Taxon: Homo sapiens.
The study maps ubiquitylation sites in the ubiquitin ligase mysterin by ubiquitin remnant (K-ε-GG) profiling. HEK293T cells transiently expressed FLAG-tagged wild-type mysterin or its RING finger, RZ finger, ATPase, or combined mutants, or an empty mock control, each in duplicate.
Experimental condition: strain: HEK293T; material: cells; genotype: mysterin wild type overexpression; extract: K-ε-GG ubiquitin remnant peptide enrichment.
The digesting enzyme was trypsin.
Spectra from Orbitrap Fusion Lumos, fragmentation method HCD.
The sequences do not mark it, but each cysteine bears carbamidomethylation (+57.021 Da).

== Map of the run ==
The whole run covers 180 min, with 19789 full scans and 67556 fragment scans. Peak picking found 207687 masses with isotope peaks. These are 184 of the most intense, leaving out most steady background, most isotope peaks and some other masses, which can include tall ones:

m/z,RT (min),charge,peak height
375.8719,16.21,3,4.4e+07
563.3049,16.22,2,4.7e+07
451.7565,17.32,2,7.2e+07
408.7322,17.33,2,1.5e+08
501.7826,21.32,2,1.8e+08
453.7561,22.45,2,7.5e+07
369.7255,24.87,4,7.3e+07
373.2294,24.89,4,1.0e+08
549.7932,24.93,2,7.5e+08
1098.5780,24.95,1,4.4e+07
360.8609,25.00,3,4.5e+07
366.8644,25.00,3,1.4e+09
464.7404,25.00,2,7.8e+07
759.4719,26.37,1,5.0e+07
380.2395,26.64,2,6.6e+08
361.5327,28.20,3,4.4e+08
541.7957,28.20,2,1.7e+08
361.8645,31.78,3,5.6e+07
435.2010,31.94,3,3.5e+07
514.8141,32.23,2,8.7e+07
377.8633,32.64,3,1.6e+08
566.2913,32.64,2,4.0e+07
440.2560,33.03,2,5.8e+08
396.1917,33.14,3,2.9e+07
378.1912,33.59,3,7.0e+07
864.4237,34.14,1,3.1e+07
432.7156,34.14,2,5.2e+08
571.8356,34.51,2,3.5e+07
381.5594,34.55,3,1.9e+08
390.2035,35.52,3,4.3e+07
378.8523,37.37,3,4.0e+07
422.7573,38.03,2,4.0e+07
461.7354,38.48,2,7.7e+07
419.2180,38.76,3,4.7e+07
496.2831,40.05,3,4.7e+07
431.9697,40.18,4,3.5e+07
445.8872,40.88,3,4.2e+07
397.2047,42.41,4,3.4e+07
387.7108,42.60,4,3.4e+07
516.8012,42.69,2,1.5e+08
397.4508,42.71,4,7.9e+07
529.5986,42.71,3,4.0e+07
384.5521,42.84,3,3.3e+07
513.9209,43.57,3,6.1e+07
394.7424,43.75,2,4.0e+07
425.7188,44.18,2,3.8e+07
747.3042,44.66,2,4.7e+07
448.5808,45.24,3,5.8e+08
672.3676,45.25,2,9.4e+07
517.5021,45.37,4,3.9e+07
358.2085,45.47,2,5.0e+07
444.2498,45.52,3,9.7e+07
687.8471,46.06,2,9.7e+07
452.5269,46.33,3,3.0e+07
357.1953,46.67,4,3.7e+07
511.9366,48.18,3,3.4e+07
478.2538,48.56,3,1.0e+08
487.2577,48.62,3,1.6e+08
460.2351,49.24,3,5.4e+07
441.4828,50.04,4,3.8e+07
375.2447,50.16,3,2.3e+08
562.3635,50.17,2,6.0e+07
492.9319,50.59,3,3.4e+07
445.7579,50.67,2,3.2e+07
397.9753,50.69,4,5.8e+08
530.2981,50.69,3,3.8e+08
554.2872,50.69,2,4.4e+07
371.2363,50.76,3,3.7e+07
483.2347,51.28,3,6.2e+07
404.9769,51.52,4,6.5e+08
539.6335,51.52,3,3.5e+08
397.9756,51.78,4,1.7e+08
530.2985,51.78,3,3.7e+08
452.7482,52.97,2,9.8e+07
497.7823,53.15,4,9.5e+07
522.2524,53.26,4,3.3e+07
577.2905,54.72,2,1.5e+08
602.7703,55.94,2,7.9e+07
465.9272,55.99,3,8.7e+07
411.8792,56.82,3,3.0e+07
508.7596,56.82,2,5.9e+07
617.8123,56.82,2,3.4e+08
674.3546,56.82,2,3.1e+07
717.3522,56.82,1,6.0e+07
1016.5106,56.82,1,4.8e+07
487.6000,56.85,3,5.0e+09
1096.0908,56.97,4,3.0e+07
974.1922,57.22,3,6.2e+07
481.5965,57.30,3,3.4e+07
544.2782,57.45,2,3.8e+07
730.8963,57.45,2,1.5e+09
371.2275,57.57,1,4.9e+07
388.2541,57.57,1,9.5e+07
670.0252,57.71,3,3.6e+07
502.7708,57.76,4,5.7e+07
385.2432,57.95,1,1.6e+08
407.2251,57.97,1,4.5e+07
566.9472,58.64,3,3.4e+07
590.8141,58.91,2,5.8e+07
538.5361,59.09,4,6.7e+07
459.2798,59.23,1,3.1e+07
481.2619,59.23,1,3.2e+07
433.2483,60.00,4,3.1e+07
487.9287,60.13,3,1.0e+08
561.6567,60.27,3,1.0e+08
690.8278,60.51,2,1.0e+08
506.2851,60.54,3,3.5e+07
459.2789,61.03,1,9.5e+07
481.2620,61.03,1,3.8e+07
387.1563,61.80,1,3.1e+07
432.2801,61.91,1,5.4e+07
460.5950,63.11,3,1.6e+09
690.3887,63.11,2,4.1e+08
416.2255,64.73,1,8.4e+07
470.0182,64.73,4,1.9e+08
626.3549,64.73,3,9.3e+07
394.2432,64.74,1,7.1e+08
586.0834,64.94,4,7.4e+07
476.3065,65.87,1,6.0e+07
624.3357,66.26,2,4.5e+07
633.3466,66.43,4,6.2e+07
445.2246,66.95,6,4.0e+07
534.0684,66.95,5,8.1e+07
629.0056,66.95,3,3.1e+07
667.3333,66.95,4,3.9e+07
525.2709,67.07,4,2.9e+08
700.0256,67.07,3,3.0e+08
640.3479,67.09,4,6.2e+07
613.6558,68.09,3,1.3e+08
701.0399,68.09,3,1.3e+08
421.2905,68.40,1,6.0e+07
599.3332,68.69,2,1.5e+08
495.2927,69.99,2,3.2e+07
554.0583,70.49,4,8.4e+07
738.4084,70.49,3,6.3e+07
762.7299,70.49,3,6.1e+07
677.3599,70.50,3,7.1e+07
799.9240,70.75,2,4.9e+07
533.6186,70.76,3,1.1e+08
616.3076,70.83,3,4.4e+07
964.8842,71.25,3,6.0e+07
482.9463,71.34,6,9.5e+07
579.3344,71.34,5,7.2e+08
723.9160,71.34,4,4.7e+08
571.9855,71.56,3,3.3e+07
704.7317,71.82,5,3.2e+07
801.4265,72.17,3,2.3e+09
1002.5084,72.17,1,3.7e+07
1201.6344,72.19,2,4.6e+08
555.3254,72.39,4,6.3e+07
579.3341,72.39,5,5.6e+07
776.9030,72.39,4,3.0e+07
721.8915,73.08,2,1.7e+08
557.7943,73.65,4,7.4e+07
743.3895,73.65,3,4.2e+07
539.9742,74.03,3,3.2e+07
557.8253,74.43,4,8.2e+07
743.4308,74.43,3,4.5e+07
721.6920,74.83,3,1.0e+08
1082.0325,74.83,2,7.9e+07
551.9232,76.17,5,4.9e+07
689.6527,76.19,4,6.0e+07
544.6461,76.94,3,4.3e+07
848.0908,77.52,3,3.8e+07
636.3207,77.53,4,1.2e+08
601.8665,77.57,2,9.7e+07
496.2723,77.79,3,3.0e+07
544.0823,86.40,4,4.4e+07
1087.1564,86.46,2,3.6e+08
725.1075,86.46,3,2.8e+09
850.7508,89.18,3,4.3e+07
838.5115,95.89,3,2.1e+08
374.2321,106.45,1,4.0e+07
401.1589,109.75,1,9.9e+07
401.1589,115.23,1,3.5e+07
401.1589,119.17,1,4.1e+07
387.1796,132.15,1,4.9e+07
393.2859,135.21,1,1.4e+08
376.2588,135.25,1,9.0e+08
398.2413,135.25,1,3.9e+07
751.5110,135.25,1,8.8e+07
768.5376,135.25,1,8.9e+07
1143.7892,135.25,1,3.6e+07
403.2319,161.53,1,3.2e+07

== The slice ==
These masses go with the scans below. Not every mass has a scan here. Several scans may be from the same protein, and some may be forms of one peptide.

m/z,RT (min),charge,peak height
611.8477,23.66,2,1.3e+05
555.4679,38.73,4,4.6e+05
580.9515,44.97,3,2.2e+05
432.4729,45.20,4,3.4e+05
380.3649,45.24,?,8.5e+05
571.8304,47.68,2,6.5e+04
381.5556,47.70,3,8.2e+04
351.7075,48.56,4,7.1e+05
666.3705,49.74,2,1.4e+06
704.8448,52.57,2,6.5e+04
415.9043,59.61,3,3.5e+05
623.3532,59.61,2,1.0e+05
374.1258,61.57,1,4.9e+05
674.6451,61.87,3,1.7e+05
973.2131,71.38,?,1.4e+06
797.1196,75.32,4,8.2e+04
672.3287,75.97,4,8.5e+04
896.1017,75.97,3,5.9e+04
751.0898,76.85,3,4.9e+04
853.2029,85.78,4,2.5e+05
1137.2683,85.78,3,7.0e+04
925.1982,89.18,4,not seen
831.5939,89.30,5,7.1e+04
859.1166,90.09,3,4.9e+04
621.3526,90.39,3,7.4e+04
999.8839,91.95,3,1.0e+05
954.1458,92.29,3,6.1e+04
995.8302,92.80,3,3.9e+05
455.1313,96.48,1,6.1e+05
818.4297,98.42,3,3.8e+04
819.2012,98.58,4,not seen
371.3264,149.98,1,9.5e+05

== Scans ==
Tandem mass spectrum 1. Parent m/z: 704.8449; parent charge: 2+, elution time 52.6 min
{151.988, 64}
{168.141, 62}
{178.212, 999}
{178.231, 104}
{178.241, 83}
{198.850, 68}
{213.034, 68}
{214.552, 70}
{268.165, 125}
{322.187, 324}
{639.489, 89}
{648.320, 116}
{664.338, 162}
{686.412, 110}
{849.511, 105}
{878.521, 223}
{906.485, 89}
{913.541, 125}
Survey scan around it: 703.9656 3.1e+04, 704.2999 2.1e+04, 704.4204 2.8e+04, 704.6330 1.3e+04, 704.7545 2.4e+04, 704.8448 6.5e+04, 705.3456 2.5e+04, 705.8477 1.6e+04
Sequence: (ac)-ASGSGTK(gg)NLDFR
Confidence: 90%
Competing matches: none
Source protein: Zinc finger matrin-type protein 2 (ZMAT2, Q96NC0)
Fragment matches: 322.187 is y2; 648.320 is y11²⁺; 664.338 is y5; 906.485 is y6

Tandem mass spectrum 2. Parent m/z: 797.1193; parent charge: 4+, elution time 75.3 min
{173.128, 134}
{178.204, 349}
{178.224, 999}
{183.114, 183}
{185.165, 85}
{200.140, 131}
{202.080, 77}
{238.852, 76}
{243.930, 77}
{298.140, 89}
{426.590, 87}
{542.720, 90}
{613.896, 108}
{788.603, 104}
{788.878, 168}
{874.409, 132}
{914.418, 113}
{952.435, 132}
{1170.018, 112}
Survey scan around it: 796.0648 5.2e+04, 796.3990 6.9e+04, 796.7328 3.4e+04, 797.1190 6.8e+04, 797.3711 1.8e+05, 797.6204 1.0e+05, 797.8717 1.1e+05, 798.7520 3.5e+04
Sequence: not identified

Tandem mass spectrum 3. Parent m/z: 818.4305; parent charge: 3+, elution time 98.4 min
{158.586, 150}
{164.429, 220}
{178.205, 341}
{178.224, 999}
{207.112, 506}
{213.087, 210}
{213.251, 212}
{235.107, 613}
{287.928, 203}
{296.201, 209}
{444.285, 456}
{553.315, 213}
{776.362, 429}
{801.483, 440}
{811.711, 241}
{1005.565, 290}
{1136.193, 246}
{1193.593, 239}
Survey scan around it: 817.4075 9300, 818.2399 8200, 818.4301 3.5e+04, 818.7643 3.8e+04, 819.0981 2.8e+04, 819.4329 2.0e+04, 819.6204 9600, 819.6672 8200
Sequence: SFLPEK(gg)SGYPDIGFPLFPLSK
Confidence: 60%
Competing matches: none
Source protein: (E3-independent) E2 ubiquitin-conjugating enzyme (UBE2O, Q9C0C9), if the peptide is right
Fragment matches: 207.112 is a2; 235.107 is b2; 444.285 is y4; 776.362 is internal PEK(gg)SGY; 801.483 is y7; 1005.565 is y9

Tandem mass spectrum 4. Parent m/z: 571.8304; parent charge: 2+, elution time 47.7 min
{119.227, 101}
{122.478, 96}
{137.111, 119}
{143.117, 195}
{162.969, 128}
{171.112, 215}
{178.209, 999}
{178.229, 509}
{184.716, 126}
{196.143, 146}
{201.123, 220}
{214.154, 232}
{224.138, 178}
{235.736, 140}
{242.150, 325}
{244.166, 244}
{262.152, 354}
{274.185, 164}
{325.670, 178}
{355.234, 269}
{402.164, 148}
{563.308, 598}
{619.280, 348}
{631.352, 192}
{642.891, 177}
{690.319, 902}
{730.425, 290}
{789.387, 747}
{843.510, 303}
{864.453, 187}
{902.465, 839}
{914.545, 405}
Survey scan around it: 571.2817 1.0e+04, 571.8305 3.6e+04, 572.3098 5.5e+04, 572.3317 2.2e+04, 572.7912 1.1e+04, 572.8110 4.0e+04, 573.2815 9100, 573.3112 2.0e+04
Sequence: EVALVK(gg)DVR
Confidence: 99%
Competing matches: none
Source protein: Microtubule-associated protein 4 (MAP4, P27816)
Fragment matches: 201.123 is a2; 274.185 is y2; 563.308 is parent-NH3²⁺; 631.352 is y4; 730.425 is y5; 843.510 is y6; 914.545 is y7
Apparently also in the isolation window: QLIVANAGDSR, 2+, precursor 572.31. Ions: 242.150 is b2; 262.152 is y2; 355.234 is b3; 619.280 is y6; 690.319 is y7; 789.387 is y8

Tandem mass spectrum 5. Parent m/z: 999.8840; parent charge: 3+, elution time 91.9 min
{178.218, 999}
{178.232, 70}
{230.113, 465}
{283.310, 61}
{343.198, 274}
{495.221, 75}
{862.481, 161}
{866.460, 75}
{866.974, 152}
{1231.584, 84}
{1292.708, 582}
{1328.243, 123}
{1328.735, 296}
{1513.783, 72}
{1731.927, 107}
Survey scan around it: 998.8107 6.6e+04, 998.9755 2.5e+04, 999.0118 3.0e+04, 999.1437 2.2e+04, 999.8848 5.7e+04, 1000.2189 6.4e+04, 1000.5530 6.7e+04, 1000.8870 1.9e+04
Sequence: TQIAPGSQTVLGIGPGPADLIDK(gg)VTGHLK
Confidence: 55%
Competing matches: none
Source protein: Peptidyl-tRNA hydrolase 2, mitochondrial (PTRH2, Q9Y3E5), if the peptide is right
Fragment matches: 230.113 is b2; 343.198 is b3; 866.460 is y16²⁺; 1292.708 is y25²⁺; 1328.243 is y26²⁺; 1328.735 is y26²⁺ 13C; 1731.927 is y16

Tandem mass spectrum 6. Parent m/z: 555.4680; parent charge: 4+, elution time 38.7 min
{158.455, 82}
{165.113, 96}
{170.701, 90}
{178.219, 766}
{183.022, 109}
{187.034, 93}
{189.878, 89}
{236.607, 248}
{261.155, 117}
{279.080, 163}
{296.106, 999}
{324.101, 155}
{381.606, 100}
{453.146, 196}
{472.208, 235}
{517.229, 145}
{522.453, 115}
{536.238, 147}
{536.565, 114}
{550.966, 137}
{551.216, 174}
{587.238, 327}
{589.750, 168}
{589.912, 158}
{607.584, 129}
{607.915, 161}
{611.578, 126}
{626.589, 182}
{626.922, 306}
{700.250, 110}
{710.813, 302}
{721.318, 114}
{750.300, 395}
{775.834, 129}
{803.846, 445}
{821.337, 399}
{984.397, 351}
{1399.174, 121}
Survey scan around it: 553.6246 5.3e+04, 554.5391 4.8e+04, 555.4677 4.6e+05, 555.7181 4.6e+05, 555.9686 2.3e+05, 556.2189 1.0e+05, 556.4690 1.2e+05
Sequence: CYECGEK(gg)GHYAYDCHR
Confidence: 99%
Competing matches: none
Source protein: Serine/arginine-rich splicing factor 7 (SRSF7, Q16629)
Fragment matches: 236.607 is y3²⁺; 296.106 is a2; 324.101 is b2; 453.146 is b3; 472.208 is y3; 517.229 is y11³⁺; 536.238 is y12³⁺; 550.966 is parent-H2O⁴⁺; 551.216 is parent-NH3⁴⁺; 587.238 is y4; 589.750 is y9²⁺; 710.813 is y10²⁺; 750.300 is y5; 803.846 is y12²⁺; 821.337 is y6; 984.397 is y7

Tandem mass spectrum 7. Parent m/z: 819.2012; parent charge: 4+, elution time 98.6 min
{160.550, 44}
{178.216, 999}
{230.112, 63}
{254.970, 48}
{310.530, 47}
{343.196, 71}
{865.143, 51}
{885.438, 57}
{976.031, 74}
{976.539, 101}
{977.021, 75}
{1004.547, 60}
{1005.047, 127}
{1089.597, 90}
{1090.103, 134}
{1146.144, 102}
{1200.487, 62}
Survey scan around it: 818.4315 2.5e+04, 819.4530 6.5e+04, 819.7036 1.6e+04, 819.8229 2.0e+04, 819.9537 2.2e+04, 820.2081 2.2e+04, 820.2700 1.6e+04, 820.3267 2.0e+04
Sequence: TQIAPGSQTVLGIGPGPADLIDKVTGHLK(gg)LY
Confidence: 35%
Competing matches: TQIAPGSQTVLGIGPGPADLIDK(gg)VTGHLKLY (25%)
The fragments leave the site open.
Source protein: Peptidyl-tRNA hydrolase 2, mitochondrial (PTRH2, Q9Y3E5), if the peptide is right
Fragment matches (top candidate): 230.112 is b2; 343.196 is b3; 976.031 is y17²⁺; 976.539 is y17²⁺ 13C; 1004.547 is y18²⁺; 1005.047 is y18²⁺ 13C; 1089.597 is y20²⁺; 1090.103 is y20²⁺ 13C; 1146.144 is y21²⁺

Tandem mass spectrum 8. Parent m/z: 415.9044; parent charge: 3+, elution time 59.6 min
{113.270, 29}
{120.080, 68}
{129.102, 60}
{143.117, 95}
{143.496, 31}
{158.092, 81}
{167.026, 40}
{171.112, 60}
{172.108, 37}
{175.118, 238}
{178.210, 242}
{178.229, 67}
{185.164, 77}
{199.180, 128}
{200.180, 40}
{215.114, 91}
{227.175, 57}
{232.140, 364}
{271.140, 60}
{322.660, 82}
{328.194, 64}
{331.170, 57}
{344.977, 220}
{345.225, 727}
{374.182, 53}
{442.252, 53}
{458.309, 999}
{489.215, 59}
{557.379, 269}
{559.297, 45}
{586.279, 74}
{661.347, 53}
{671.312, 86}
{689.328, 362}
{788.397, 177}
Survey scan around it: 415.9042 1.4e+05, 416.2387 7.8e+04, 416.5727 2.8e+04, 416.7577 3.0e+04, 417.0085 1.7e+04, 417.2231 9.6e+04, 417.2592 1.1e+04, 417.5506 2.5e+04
Sequence: MK(gg)DSLVLLGR
Confidence: 99%
Competing matches: none
Source protein: Probable cytosolic iron-sulfur protein assembly protein CIAO1 (CIAO1, O76071)
Fragment matches: 143.117 is internal LG-CO; 158.092 is y1-NH3; 171.112 is internal LG; 175.118 is y1; 199.180 is internal LL-CO; 215.114 is y2-NH3; 227.175 is internal LL; 232.140 is y2; 345.225 is y3; 374.182 is b2; 458.309 is y4; 489.215 is b3; 557.379 is y5; 671.312 is b5-H2O; 689.328 is b5; 788.397 is b6

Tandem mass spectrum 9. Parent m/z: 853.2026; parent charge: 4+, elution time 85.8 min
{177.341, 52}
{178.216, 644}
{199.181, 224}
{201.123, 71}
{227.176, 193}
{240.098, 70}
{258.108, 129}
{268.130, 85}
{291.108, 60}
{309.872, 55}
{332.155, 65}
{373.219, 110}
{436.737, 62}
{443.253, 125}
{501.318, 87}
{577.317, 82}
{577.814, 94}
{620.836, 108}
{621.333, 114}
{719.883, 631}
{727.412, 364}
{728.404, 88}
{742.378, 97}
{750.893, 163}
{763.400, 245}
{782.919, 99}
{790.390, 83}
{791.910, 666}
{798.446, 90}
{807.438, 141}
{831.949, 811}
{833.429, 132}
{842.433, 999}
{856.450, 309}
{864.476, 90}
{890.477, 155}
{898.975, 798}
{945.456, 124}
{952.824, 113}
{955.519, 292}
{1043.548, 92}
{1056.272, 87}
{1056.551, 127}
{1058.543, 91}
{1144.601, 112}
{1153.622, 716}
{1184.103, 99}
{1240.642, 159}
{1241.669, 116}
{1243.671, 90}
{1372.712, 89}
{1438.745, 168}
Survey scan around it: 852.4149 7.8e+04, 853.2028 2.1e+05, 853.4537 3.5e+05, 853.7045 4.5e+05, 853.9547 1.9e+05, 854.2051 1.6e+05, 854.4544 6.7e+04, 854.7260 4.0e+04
Sequence: ILESLK(gg)NMTVEQLLTGSPTSPTVEPEKPTR
Confidence: 99%
Competing matches: none
Source protein: (E3-independent) E2 ubiquitin-conjugating enzyme (UBE2O, Q9C0C9)
Fragment matches: 199.181 is a2; 201.123 is internal SL; 227.176 is b2; 240.098 is internal EQ-H2O; 258.108 is internal EQ; 373.219 is y3; 443.253 is b4; 501.318 is y4; 577.317 is y10²⁺; 577.814 is y10²⁺ 13C; 620.836 is y11²⁺; 621.333 is y11²⁺ 13C; 719.883 is y13²⁺; 727.412 is y6; 742.378 is b12-NH3²⁺; 750.893 is b12²⁺; 763.400 is y14²⁺; 791.910 is y15²⁺; 807.438 is b13²⁺; 833.429 is y23³⁺; 842.433 is y16²⁺; 856.450 is y7; 890.477 is y17-NH3²⁺; 898.975 is y17²⁺; 955.519 is y8; 1043.548 is b8; 1056.551 is y9; 1144.601 is b9; 1153.622 is y10; 1184.103 is y22²⁺; 1240.642 is y11; 1243.671 is b10; 1372.712 is b11; 1438.745 is y13

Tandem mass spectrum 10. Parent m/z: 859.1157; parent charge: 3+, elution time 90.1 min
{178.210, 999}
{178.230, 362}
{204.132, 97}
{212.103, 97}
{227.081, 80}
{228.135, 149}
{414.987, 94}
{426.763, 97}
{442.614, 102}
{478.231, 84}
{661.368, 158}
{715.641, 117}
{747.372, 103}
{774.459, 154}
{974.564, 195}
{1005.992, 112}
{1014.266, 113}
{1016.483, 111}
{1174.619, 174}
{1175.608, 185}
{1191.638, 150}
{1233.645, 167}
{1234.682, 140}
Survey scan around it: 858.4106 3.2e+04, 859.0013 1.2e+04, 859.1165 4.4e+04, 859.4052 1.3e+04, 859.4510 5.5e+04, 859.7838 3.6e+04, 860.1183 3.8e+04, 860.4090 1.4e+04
Sequence: LNPNLYDNGK(gg)VCVSLLGTWIGK
Confidence: 90%
Competing matches: none
Source protein: (E3-independent) E2 ubiquitin-conjugating enzyme (UBE2O, Q9C0C9)
Fragment matches: 204.132 is y2; 228.135 is b2; 661.368 is y6; 774.459 is y7; 974.564 is y9; 1174.619 is y20²⁺; 1233.645 is y11

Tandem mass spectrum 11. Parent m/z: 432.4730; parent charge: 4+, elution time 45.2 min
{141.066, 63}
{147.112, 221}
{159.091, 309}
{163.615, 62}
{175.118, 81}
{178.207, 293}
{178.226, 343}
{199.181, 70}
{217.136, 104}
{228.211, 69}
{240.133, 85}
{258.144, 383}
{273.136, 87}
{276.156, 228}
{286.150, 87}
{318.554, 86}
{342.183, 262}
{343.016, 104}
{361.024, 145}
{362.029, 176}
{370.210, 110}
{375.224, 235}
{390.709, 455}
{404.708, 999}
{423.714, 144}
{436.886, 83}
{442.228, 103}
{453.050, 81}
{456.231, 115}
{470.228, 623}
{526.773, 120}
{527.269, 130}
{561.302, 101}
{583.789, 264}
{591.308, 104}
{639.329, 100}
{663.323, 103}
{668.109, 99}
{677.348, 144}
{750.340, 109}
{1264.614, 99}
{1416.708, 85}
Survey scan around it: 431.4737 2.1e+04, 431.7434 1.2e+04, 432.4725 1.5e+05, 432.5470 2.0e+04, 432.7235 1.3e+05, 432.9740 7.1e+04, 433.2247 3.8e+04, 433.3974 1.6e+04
Sequence: RKEQEHMINWVEK
Confidence: 99%
Competing matches: none
Source protein: ATP synthase peripheral stalk subunit b, mitochondrial (ATP5PB, P24539)
Fragment matches: 147.112 is y1; 159.091 is imm W; 258.144 is y2-H2O; 276.156 is y2; 375.224 is y3; 404.708 is b6²⁺; 470.228 is b7²⁺; 526.773 is b8²⁺; 561.302 is y4; 583.789 is b9²⁺

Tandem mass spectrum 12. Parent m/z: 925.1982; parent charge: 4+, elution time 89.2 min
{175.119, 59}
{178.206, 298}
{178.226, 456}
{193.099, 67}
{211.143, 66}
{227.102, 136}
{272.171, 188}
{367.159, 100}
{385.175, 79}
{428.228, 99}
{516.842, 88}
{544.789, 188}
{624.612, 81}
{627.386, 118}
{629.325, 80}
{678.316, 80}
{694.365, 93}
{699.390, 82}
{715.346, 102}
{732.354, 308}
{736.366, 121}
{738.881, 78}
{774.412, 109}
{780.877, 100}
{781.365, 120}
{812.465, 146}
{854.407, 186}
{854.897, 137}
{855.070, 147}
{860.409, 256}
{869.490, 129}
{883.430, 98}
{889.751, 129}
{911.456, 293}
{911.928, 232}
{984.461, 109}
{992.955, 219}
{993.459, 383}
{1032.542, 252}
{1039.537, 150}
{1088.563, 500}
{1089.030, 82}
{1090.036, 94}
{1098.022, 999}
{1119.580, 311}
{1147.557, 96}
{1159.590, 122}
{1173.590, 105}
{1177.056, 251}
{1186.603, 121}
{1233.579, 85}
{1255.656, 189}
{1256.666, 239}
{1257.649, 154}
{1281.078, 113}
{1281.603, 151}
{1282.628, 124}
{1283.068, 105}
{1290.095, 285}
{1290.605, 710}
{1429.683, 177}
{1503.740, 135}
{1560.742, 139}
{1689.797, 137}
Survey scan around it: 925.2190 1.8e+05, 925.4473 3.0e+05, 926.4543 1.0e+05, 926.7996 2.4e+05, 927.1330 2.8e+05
Sequence: GQK(gg)GTLIGYSPEGTPLYNFMGDAFQHSSQSIPR
Confidence: 99%
Competing matches: none
Source protein: Proton-coupled zinc antiporter SLC30A5 (SLC30A5, Q8TAD4)
Fragment matches: 175.119 is y1; 211.143 is internal PL; 227.102 is internal PE; 272.171 is y2; 385.175 is internal PEGT; 428.228 is b3; 629.325 is y11²⁺; 678.316 is y12-NH3²⁺; 699.390 is b6; 715.346 is y13²⁺; 732.354 is y19³⁺; 774.412 is y7; 780.877 is y14²⁺; 812.465 is b7; 854.407 is y15²⁺; 860.409 is y23³⁺; 869.490 is b8; 911.456 is y8; 992.955 is y17²⁺; 993.459 is y17²⁺ 13C; 1032.542 is b9; 1039.537 is y9; 1089.030 is y19-H2O²⁺; 1098.022 is y19²⁺; 1119.580 is b10; 1177.056 is y21²⁺; 1186.603 is y10; 1257.649 is y11; 1281.078 is y23-H2O²⁺; 1281.603 is y23-NH3²⁺; 1290.095 is y23²⁺; 1290.605 is y23²⁺ 13C; 1429.683 is y13; 1503.740 is b14; 1560.742 is y14; 1689.797 is y15-H2O

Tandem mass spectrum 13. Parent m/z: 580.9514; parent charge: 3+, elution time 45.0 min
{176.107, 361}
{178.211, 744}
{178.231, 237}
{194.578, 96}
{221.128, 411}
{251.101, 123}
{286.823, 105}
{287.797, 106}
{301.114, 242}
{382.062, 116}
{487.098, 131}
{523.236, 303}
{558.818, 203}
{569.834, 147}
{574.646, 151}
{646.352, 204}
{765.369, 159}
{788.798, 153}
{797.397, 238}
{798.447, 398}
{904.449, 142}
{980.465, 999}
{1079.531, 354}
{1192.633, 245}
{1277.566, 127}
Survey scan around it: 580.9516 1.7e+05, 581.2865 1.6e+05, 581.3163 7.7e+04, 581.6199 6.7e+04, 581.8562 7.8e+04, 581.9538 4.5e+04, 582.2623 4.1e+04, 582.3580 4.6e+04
Sequence: FTDGQLVSQK(gg)SDSSK
Confidence: 90%
Competing matches: none
Source protein: Egl nine homolog 1 (EGLN1, Q9GZT9)
Fragment matches: 221.128 is a2; 301.114 is internal DGQ; 523.236 is y5; 765.369 is y6; 797.397 is y14²⁺; 980.465 is y8; 1079.531 is y9; 1192.633 is y10

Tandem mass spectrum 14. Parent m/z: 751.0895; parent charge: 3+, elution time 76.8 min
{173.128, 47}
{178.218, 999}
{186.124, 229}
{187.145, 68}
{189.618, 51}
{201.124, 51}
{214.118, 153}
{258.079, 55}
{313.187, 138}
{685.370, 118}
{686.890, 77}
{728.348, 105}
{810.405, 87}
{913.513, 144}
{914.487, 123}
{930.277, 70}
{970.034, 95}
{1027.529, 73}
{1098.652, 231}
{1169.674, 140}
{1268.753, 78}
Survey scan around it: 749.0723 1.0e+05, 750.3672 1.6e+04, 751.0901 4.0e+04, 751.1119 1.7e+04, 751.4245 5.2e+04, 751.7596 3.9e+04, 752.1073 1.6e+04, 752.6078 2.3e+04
Sequence: NVVLPTETEVAPAK(gg)DVTLLK
Confidence: 85%
Competing matches: none
Source protein: Microtubule-associated protein 4 (MAP4, P27816)
Fragment matches: 173.128 is internal VT-CO; 186.124 is a2; 187.145 is y3²⁺; 201.124 is internal VT; 214.118 is b2; 313.187 is b3; 913.513 is y16²⁺; 970.034 is y17²⁺; 1098.652 is y9; 1169.674 is y10; 1268.753 is y11

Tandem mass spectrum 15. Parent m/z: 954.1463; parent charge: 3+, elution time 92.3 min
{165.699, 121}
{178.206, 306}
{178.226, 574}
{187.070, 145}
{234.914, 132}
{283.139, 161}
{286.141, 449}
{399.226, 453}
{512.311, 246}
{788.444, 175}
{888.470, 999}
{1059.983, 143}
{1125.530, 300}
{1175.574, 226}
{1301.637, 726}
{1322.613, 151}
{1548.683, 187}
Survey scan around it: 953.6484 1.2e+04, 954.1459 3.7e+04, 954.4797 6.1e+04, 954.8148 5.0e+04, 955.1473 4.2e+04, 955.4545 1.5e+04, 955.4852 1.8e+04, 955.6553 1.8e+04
Sequence: DAVLLVFANK(gg)QDMPNAMPVSELTDK
Confidence: 90%
Competing matches: none
Source protein: ADP-ribosylation factor 5 (ARF5, P84085)
Fragment matches: 187.070 is b2; 283.139 is internal PNA; 286.141 is b3; 399.226 is b4; 512.311 is b5; 888.470 is y8; 1125.530 is y19²⁺; 1301.637 is y12

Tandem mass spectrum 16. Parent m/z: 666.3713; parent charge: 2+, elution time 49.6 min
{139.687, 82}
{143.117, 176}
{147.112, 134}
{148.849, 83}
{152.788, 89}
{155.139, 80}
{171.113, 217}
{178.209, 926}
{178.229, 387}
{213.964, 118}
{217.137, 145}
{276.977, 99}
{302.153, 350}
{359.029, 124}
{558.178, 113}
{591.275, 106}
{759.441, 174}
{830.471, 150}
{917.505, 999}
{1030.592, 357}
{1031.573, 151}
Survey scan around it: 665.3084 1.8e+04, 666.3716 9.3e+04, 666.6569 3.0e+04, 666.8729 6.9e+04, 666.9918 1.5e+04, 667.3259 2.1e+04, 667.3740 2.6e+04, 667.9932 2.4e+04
Sequence: AVMISAIEK(gg)QK
Confidence: 95%
Competing matches: none
Source protein: Splicing factor 3B subunit 3 (SF3B3, Q15393)
Fragment matches: 143.117 is a2; 147.112 is y1; 171.113 is b2; 302.153 is b3; 759.441 is y5; 830.471 is y6; 917.505 is y7; 1030.592 is y8

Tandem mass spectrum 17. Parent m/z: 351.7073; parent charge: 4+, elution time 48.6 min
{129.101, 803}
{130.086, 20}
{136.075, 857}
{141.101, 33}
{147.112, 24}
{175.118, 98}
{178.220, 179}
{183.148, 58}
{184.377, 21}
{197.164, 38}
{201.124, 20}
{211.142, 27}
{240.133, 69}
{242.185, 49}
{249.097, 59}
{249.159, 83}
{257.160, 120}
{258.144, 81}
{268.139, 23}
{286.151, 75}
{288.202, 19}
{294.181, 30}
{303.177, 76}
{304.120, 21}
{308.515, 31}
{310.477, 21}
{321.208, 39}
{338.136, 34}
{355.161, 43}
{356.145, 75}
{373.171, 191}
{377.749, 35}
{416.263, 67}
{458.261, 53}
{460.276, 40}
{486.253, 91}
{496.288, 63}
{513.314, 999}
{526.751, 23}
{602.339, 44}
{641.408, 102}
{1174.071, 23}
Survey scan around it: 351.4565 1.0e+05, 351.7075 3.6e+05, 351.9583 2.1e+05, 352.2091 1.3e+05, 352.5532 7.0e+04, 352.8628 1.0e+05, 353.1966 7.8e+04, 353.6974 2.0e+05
Sequence: unknown

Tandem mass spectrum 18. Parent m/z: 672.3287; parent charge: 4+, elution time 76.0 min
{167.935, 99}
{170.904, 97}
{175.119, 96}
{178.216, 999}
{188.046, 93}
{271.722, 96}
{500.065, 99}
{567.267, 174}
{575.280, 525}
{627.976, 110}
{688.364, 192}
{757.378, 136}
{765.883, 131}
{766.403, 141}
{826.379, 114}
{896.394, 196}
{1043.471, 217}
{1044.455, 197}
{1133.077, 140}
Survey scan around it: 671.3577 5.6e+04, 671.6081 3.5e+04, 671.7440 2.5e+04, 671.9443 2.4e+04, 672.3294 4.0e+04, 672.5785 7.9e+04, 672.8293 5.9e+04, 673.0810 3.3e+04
Sequence: HGICVVDDFLGK(gg)ETGQQIGDEVR
Confidence: 90%
Competing matches: none
Source protein: Egl nine homolog 1 (EGLN1, Q9GZT9)
Fragment matches: 175.119 is y1; 567.267 is b5; 575.280 is y5; 688.364 is y6; 757.378 is y13-NH3²⁺; 765.883 is y13²⁺; 896.394 is b8; 1043.471 is b9

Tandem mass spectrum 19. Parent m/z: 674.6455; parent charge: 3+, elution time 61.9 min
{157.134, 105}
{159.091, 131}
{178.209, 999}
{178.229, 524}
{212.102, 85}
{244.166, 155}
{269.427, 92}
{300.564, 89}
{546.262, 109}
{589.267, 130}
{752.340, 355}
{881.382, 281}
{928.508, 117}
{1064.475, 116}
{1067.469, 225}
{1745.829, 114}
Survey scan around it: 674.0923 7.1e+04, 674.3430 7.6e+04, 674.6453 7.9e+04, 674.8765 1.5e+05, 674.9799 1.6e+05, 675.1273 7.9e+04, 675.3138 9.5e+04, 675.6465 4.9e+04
Sequence: NPEMLK(gg)QWEYCGQPK
Confidence: 90%
Competing matches: none
Source protein: Peptidyl-tRNA hydrolase 2, mitochondrial (PTRH2, Q9Y3E5)
Fragment matches: 159.091 is imm W; 212.102 is b2; 244.166 is y2; 589.267 is y5; 752.340 is y6; 881.382 is y7; 1067.469 is y8

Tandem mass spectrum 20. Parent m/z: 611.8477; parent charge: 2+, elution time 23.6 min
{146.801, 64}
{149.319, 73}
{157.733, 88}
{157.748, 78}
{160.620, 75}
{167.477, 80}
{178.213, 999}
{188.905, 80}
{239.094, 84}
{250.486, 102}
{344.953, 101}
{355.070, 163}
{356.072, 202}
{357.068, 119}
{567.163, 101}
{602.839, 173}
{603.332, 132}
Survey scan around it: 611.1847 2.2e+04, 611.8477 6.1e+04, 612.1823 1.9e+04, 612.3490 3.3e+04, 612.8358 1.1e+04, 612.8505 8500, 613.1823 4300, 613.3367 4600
Sequence: no reliable match

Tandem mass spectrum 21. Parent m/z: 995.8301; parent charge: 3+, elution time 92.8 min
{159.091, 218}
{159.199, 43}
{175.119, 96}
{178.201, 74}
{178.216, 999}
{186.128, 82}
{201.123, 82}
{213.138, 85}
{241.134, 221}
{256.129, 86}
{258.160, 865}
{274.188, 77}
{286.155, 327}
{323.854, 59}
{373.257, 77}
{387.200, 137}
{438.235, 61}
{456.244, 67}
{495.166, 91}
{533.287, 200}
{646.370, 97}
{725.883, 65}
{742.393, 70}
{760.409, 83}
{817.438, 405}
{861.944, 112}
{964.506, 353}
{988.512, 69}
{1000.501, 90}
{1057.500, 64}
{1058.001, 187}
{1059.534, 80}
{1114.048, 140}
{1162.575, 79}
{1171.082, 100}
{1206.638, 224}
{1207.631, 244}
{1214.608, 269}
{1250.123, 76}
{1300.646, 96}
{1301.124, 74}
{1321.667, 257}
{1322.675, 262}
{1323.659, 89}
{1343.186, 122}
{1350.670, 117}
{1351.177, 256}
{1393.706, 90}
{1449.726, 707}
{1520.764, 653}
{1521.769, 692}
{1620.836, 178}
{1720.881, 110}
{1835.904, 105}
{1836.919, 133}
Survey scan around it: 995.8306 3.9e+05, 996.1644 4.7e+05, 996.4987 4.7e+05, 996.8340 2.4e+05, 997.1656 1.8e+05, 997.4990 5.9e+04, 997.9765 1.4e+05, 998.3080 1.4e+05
Sequence: WVTTASLLDYDTVAGADK(gg)FGNICVVR
Confidence: 99%
Competing matches: none
Source protein: Splicing factor 3B subunit 3 (SF3B3, Q15393)
Fragment matches: 159.091 is imm W; 175.119 is y1; 201.123 is internal VT; 258.160 is a2; 274.188 is y2; 286.155 is b2; 373.257 is y3; 387.200 is b3; 533.287 is y4; 646.370 is y5; 760.409 is y6; 817.438 is y7; 964.506 is y8; 1057.500 is y18²⁺; 1114.048 is y19²⁺; 1206.638 is y9; 1207.631 is y9 13C; 1321.667 is y10; 1322.675 is y10 13C; 1350.670 is y24²⁺; 1351.177 is y24²⁺ 13C; 1449.726 is y12; 1520.764 is y13; 1521.769 is y13 13C; 1720.881 is y15; 1835.904 is y16; 1836.919 is y16 13C

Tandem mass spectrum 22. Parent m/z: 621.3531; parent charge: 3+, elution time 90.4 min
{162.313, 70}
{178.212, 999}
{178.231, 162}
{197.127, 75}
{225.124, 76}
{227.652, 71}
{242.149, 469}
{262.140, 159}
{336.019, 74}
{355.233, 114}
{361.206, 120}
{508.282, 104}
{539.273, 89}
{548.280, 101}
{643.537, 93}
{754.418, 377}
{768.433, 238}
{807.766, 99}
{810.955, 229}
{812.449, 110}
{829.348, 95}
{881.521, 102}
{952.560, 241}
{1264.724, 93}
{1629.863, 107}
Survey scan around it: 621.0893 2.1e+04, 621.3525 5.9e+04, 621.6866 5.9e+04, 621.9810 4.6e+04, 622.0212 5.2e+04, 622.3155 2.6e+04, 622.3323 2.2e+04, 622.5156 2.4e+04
Sequence: IQLPSEK(gg)AIFLFVDK
Confidence: 99%
Competing matches: none
Source protein: Gamma-aminobutyric acid receptor-associated protein-like 2 (GABARAPL2, P60520)
Fragment matches: 225.124 is b2-NH3; 242.149 is b2; 262.140 is y2; 355.233 is b3; 361.206 is y3; 508.282 is y4; 754.418 is y12²⁺; 768.433 is y6; 810.955 is y13²⁺; 881.521 is y7; 952.560 is y8

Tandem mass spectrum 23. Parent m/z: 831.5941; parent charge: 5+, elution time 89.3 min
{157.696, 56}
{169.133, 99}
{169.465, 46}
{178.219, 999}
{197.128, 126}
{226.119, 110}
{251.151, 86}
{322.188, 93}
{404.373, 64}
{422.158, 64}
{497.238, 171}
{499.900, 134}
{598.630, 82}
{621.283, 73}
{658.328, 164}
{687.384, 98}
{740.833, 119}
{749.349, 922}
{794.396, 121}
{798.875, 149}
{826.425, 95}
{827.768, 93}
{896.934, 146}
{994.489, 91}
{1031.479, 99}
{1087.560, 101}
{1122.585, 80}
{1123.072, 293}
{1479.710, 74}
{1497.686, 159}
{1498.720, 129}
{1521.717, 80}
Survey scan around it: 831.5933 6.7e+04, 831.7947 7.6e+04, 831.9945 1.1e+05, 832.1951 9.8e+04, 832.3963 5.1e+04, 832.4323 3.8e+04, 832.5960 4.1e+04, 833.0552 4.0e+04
Sequence: GDPQVYEELFSYSCPK(gg)FLSPVVPNYDNVHPNYHK
Confidence: 60%
Competing matches: none
Source protein: Eukaryotic translation initiation factor 3 subunit L (EIF3L, Q9Y262), if the peptide is right
Fragment matches: 169.133 is internal PV-CO; 197.128 is internal PV; 226.119 is internal PQ; 422.158 is internal YEE; 497.238 is b5; 499.900 is y12³⁺; 658.328 is y5; 687.384 is internal PK(gg)FLS; 740.833 is y12-NH3²⁺; 749.349 is y12²⁺; 798.875 is y13²⁺; 896.934 is y15²⁺; 1031.479 is b9; 1479.710 is y24-H2O²⁺; 1497.686 is y12

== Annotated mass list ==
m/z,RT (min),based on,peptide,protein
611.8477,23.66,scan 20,unlabelled,-
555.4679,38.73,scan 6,CYECGEK(gg)GHYAYDCHR,SRSF7
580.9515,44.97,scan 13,FTDGQLVSQK(gg)SDSSK,EGLN1
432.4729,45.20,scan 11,RKEQEHMINWVEK,ATP5PB
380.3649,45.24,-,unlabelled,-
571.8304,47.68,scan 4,EVALVK(gg)DVR,MAP4
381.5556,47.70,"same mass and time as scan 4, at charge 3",EVALVK(gg)DVR,MAP4
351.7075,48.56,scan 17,unlabelled,-
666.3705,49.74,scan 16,AVMISAIEK(gg)QK,SF3B3
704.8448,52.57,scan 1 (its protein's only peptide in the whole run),(ac)-ASGSGTK(gg)NLDFR,ZMAT2 (rests on one peptide)
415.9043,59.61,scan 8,MK(gg)DSLVLLGR,CIAO1
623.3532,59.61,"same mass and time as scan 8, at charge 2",MK(gg)DSLVLLGR,CIAO1
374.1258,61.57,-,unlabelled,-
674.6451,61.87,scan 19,NPEMLK(gg)QWEYCGQPK,PTRH2
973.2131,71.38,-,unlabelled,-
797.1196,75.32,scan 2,unlabelled,-
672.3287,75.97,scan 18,HGICVVDDFLGK(gg)ETGQQIGDEVR,EGLN1
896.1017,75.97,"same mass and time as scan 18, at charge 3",HGICVVDDFLGK(gg)ETGQQIGDEVR,EGLN1
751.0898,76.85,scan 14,NVVLPTETEVAPAK(gg)DVTLLK,MAP4
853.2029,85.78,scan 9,ILESLK(gg)NMTVEQLLTGSPTSPTVEPEKPTR,UBE2O
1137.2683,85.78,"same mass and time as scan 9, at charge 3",ILESLK(gg)NMTVEQLLTGSPTSPTVEPEKPTR,UBE2O
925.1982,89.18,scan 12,GQK(gg)GTLIGYSPEGTPLYNFMGDAFQHSSQSIPR,SLC30A5
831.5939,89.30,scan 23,GDPQVYEELFSYSCPK(gg)FLSPVVPNYDNVHPNYHK (uncertain),"EIF3L, if the peptide is right"
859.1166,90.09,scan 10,LNPNLYDNGK(gg)VCVSLLGTWIGK,UBE2O
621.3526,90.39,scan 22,IQLPSEK(gg)AIFLFVDK,GABARAPL2
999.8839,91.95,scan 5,TQIAPGSQTVLGIGPGPADLIDK(gg)VTGHLK (uncertain),"PTRH2, if the peptide is right"
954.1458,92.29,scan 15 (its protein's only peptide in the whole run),DAVLLVFANK(gg)QDMPNAMPVSELTDK,ARF5 (rests on one peptide)
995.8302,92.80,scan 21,WVTTASLLDYDTVAGADK(gg)FGNICVVR,SF3B3
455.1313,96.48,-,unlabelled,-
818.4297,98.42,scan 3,SFLPEK(gg)SGYPDIGFPLFPLSK (uncertain),"UBE2O, if the peptide is right"
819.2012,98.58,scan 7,TQIAPGSQTVLGIGPGPADLIDKVTGHLK(gg)LY (only a guess),"PTRH2, if the peptide is right"
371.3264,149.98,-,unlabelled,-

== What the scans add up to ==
- Scans 4 and 14: 2 peptides of Microtubule-associated protein 4 (MAP4, P27816). These scans cover residues 313-321 and 333-352 of its 1152 residues.
- Scans 9 and 10: 2 peptides of (E3-independent) E2 ubiquitin-conjugating enzyme (UBE2O, Q9C0C9). These scans cover residues 820-849 and 1029-1050 of its 1292 residues. Scan 3 may belong here too.
- Scans 13 and 18: 2 peptides of Egl nine homolog 1 (EGLN1, Q9GZT9). These scans cover residues 205-227 and 235-249 of its 426 residues.
- Scans 16 and 21: 2 peptides of Splicing factor 3B subunit 3 (SF3B3, Q15393). These scans cover residues 129-139 and 1032-1057 of its 1217 residues.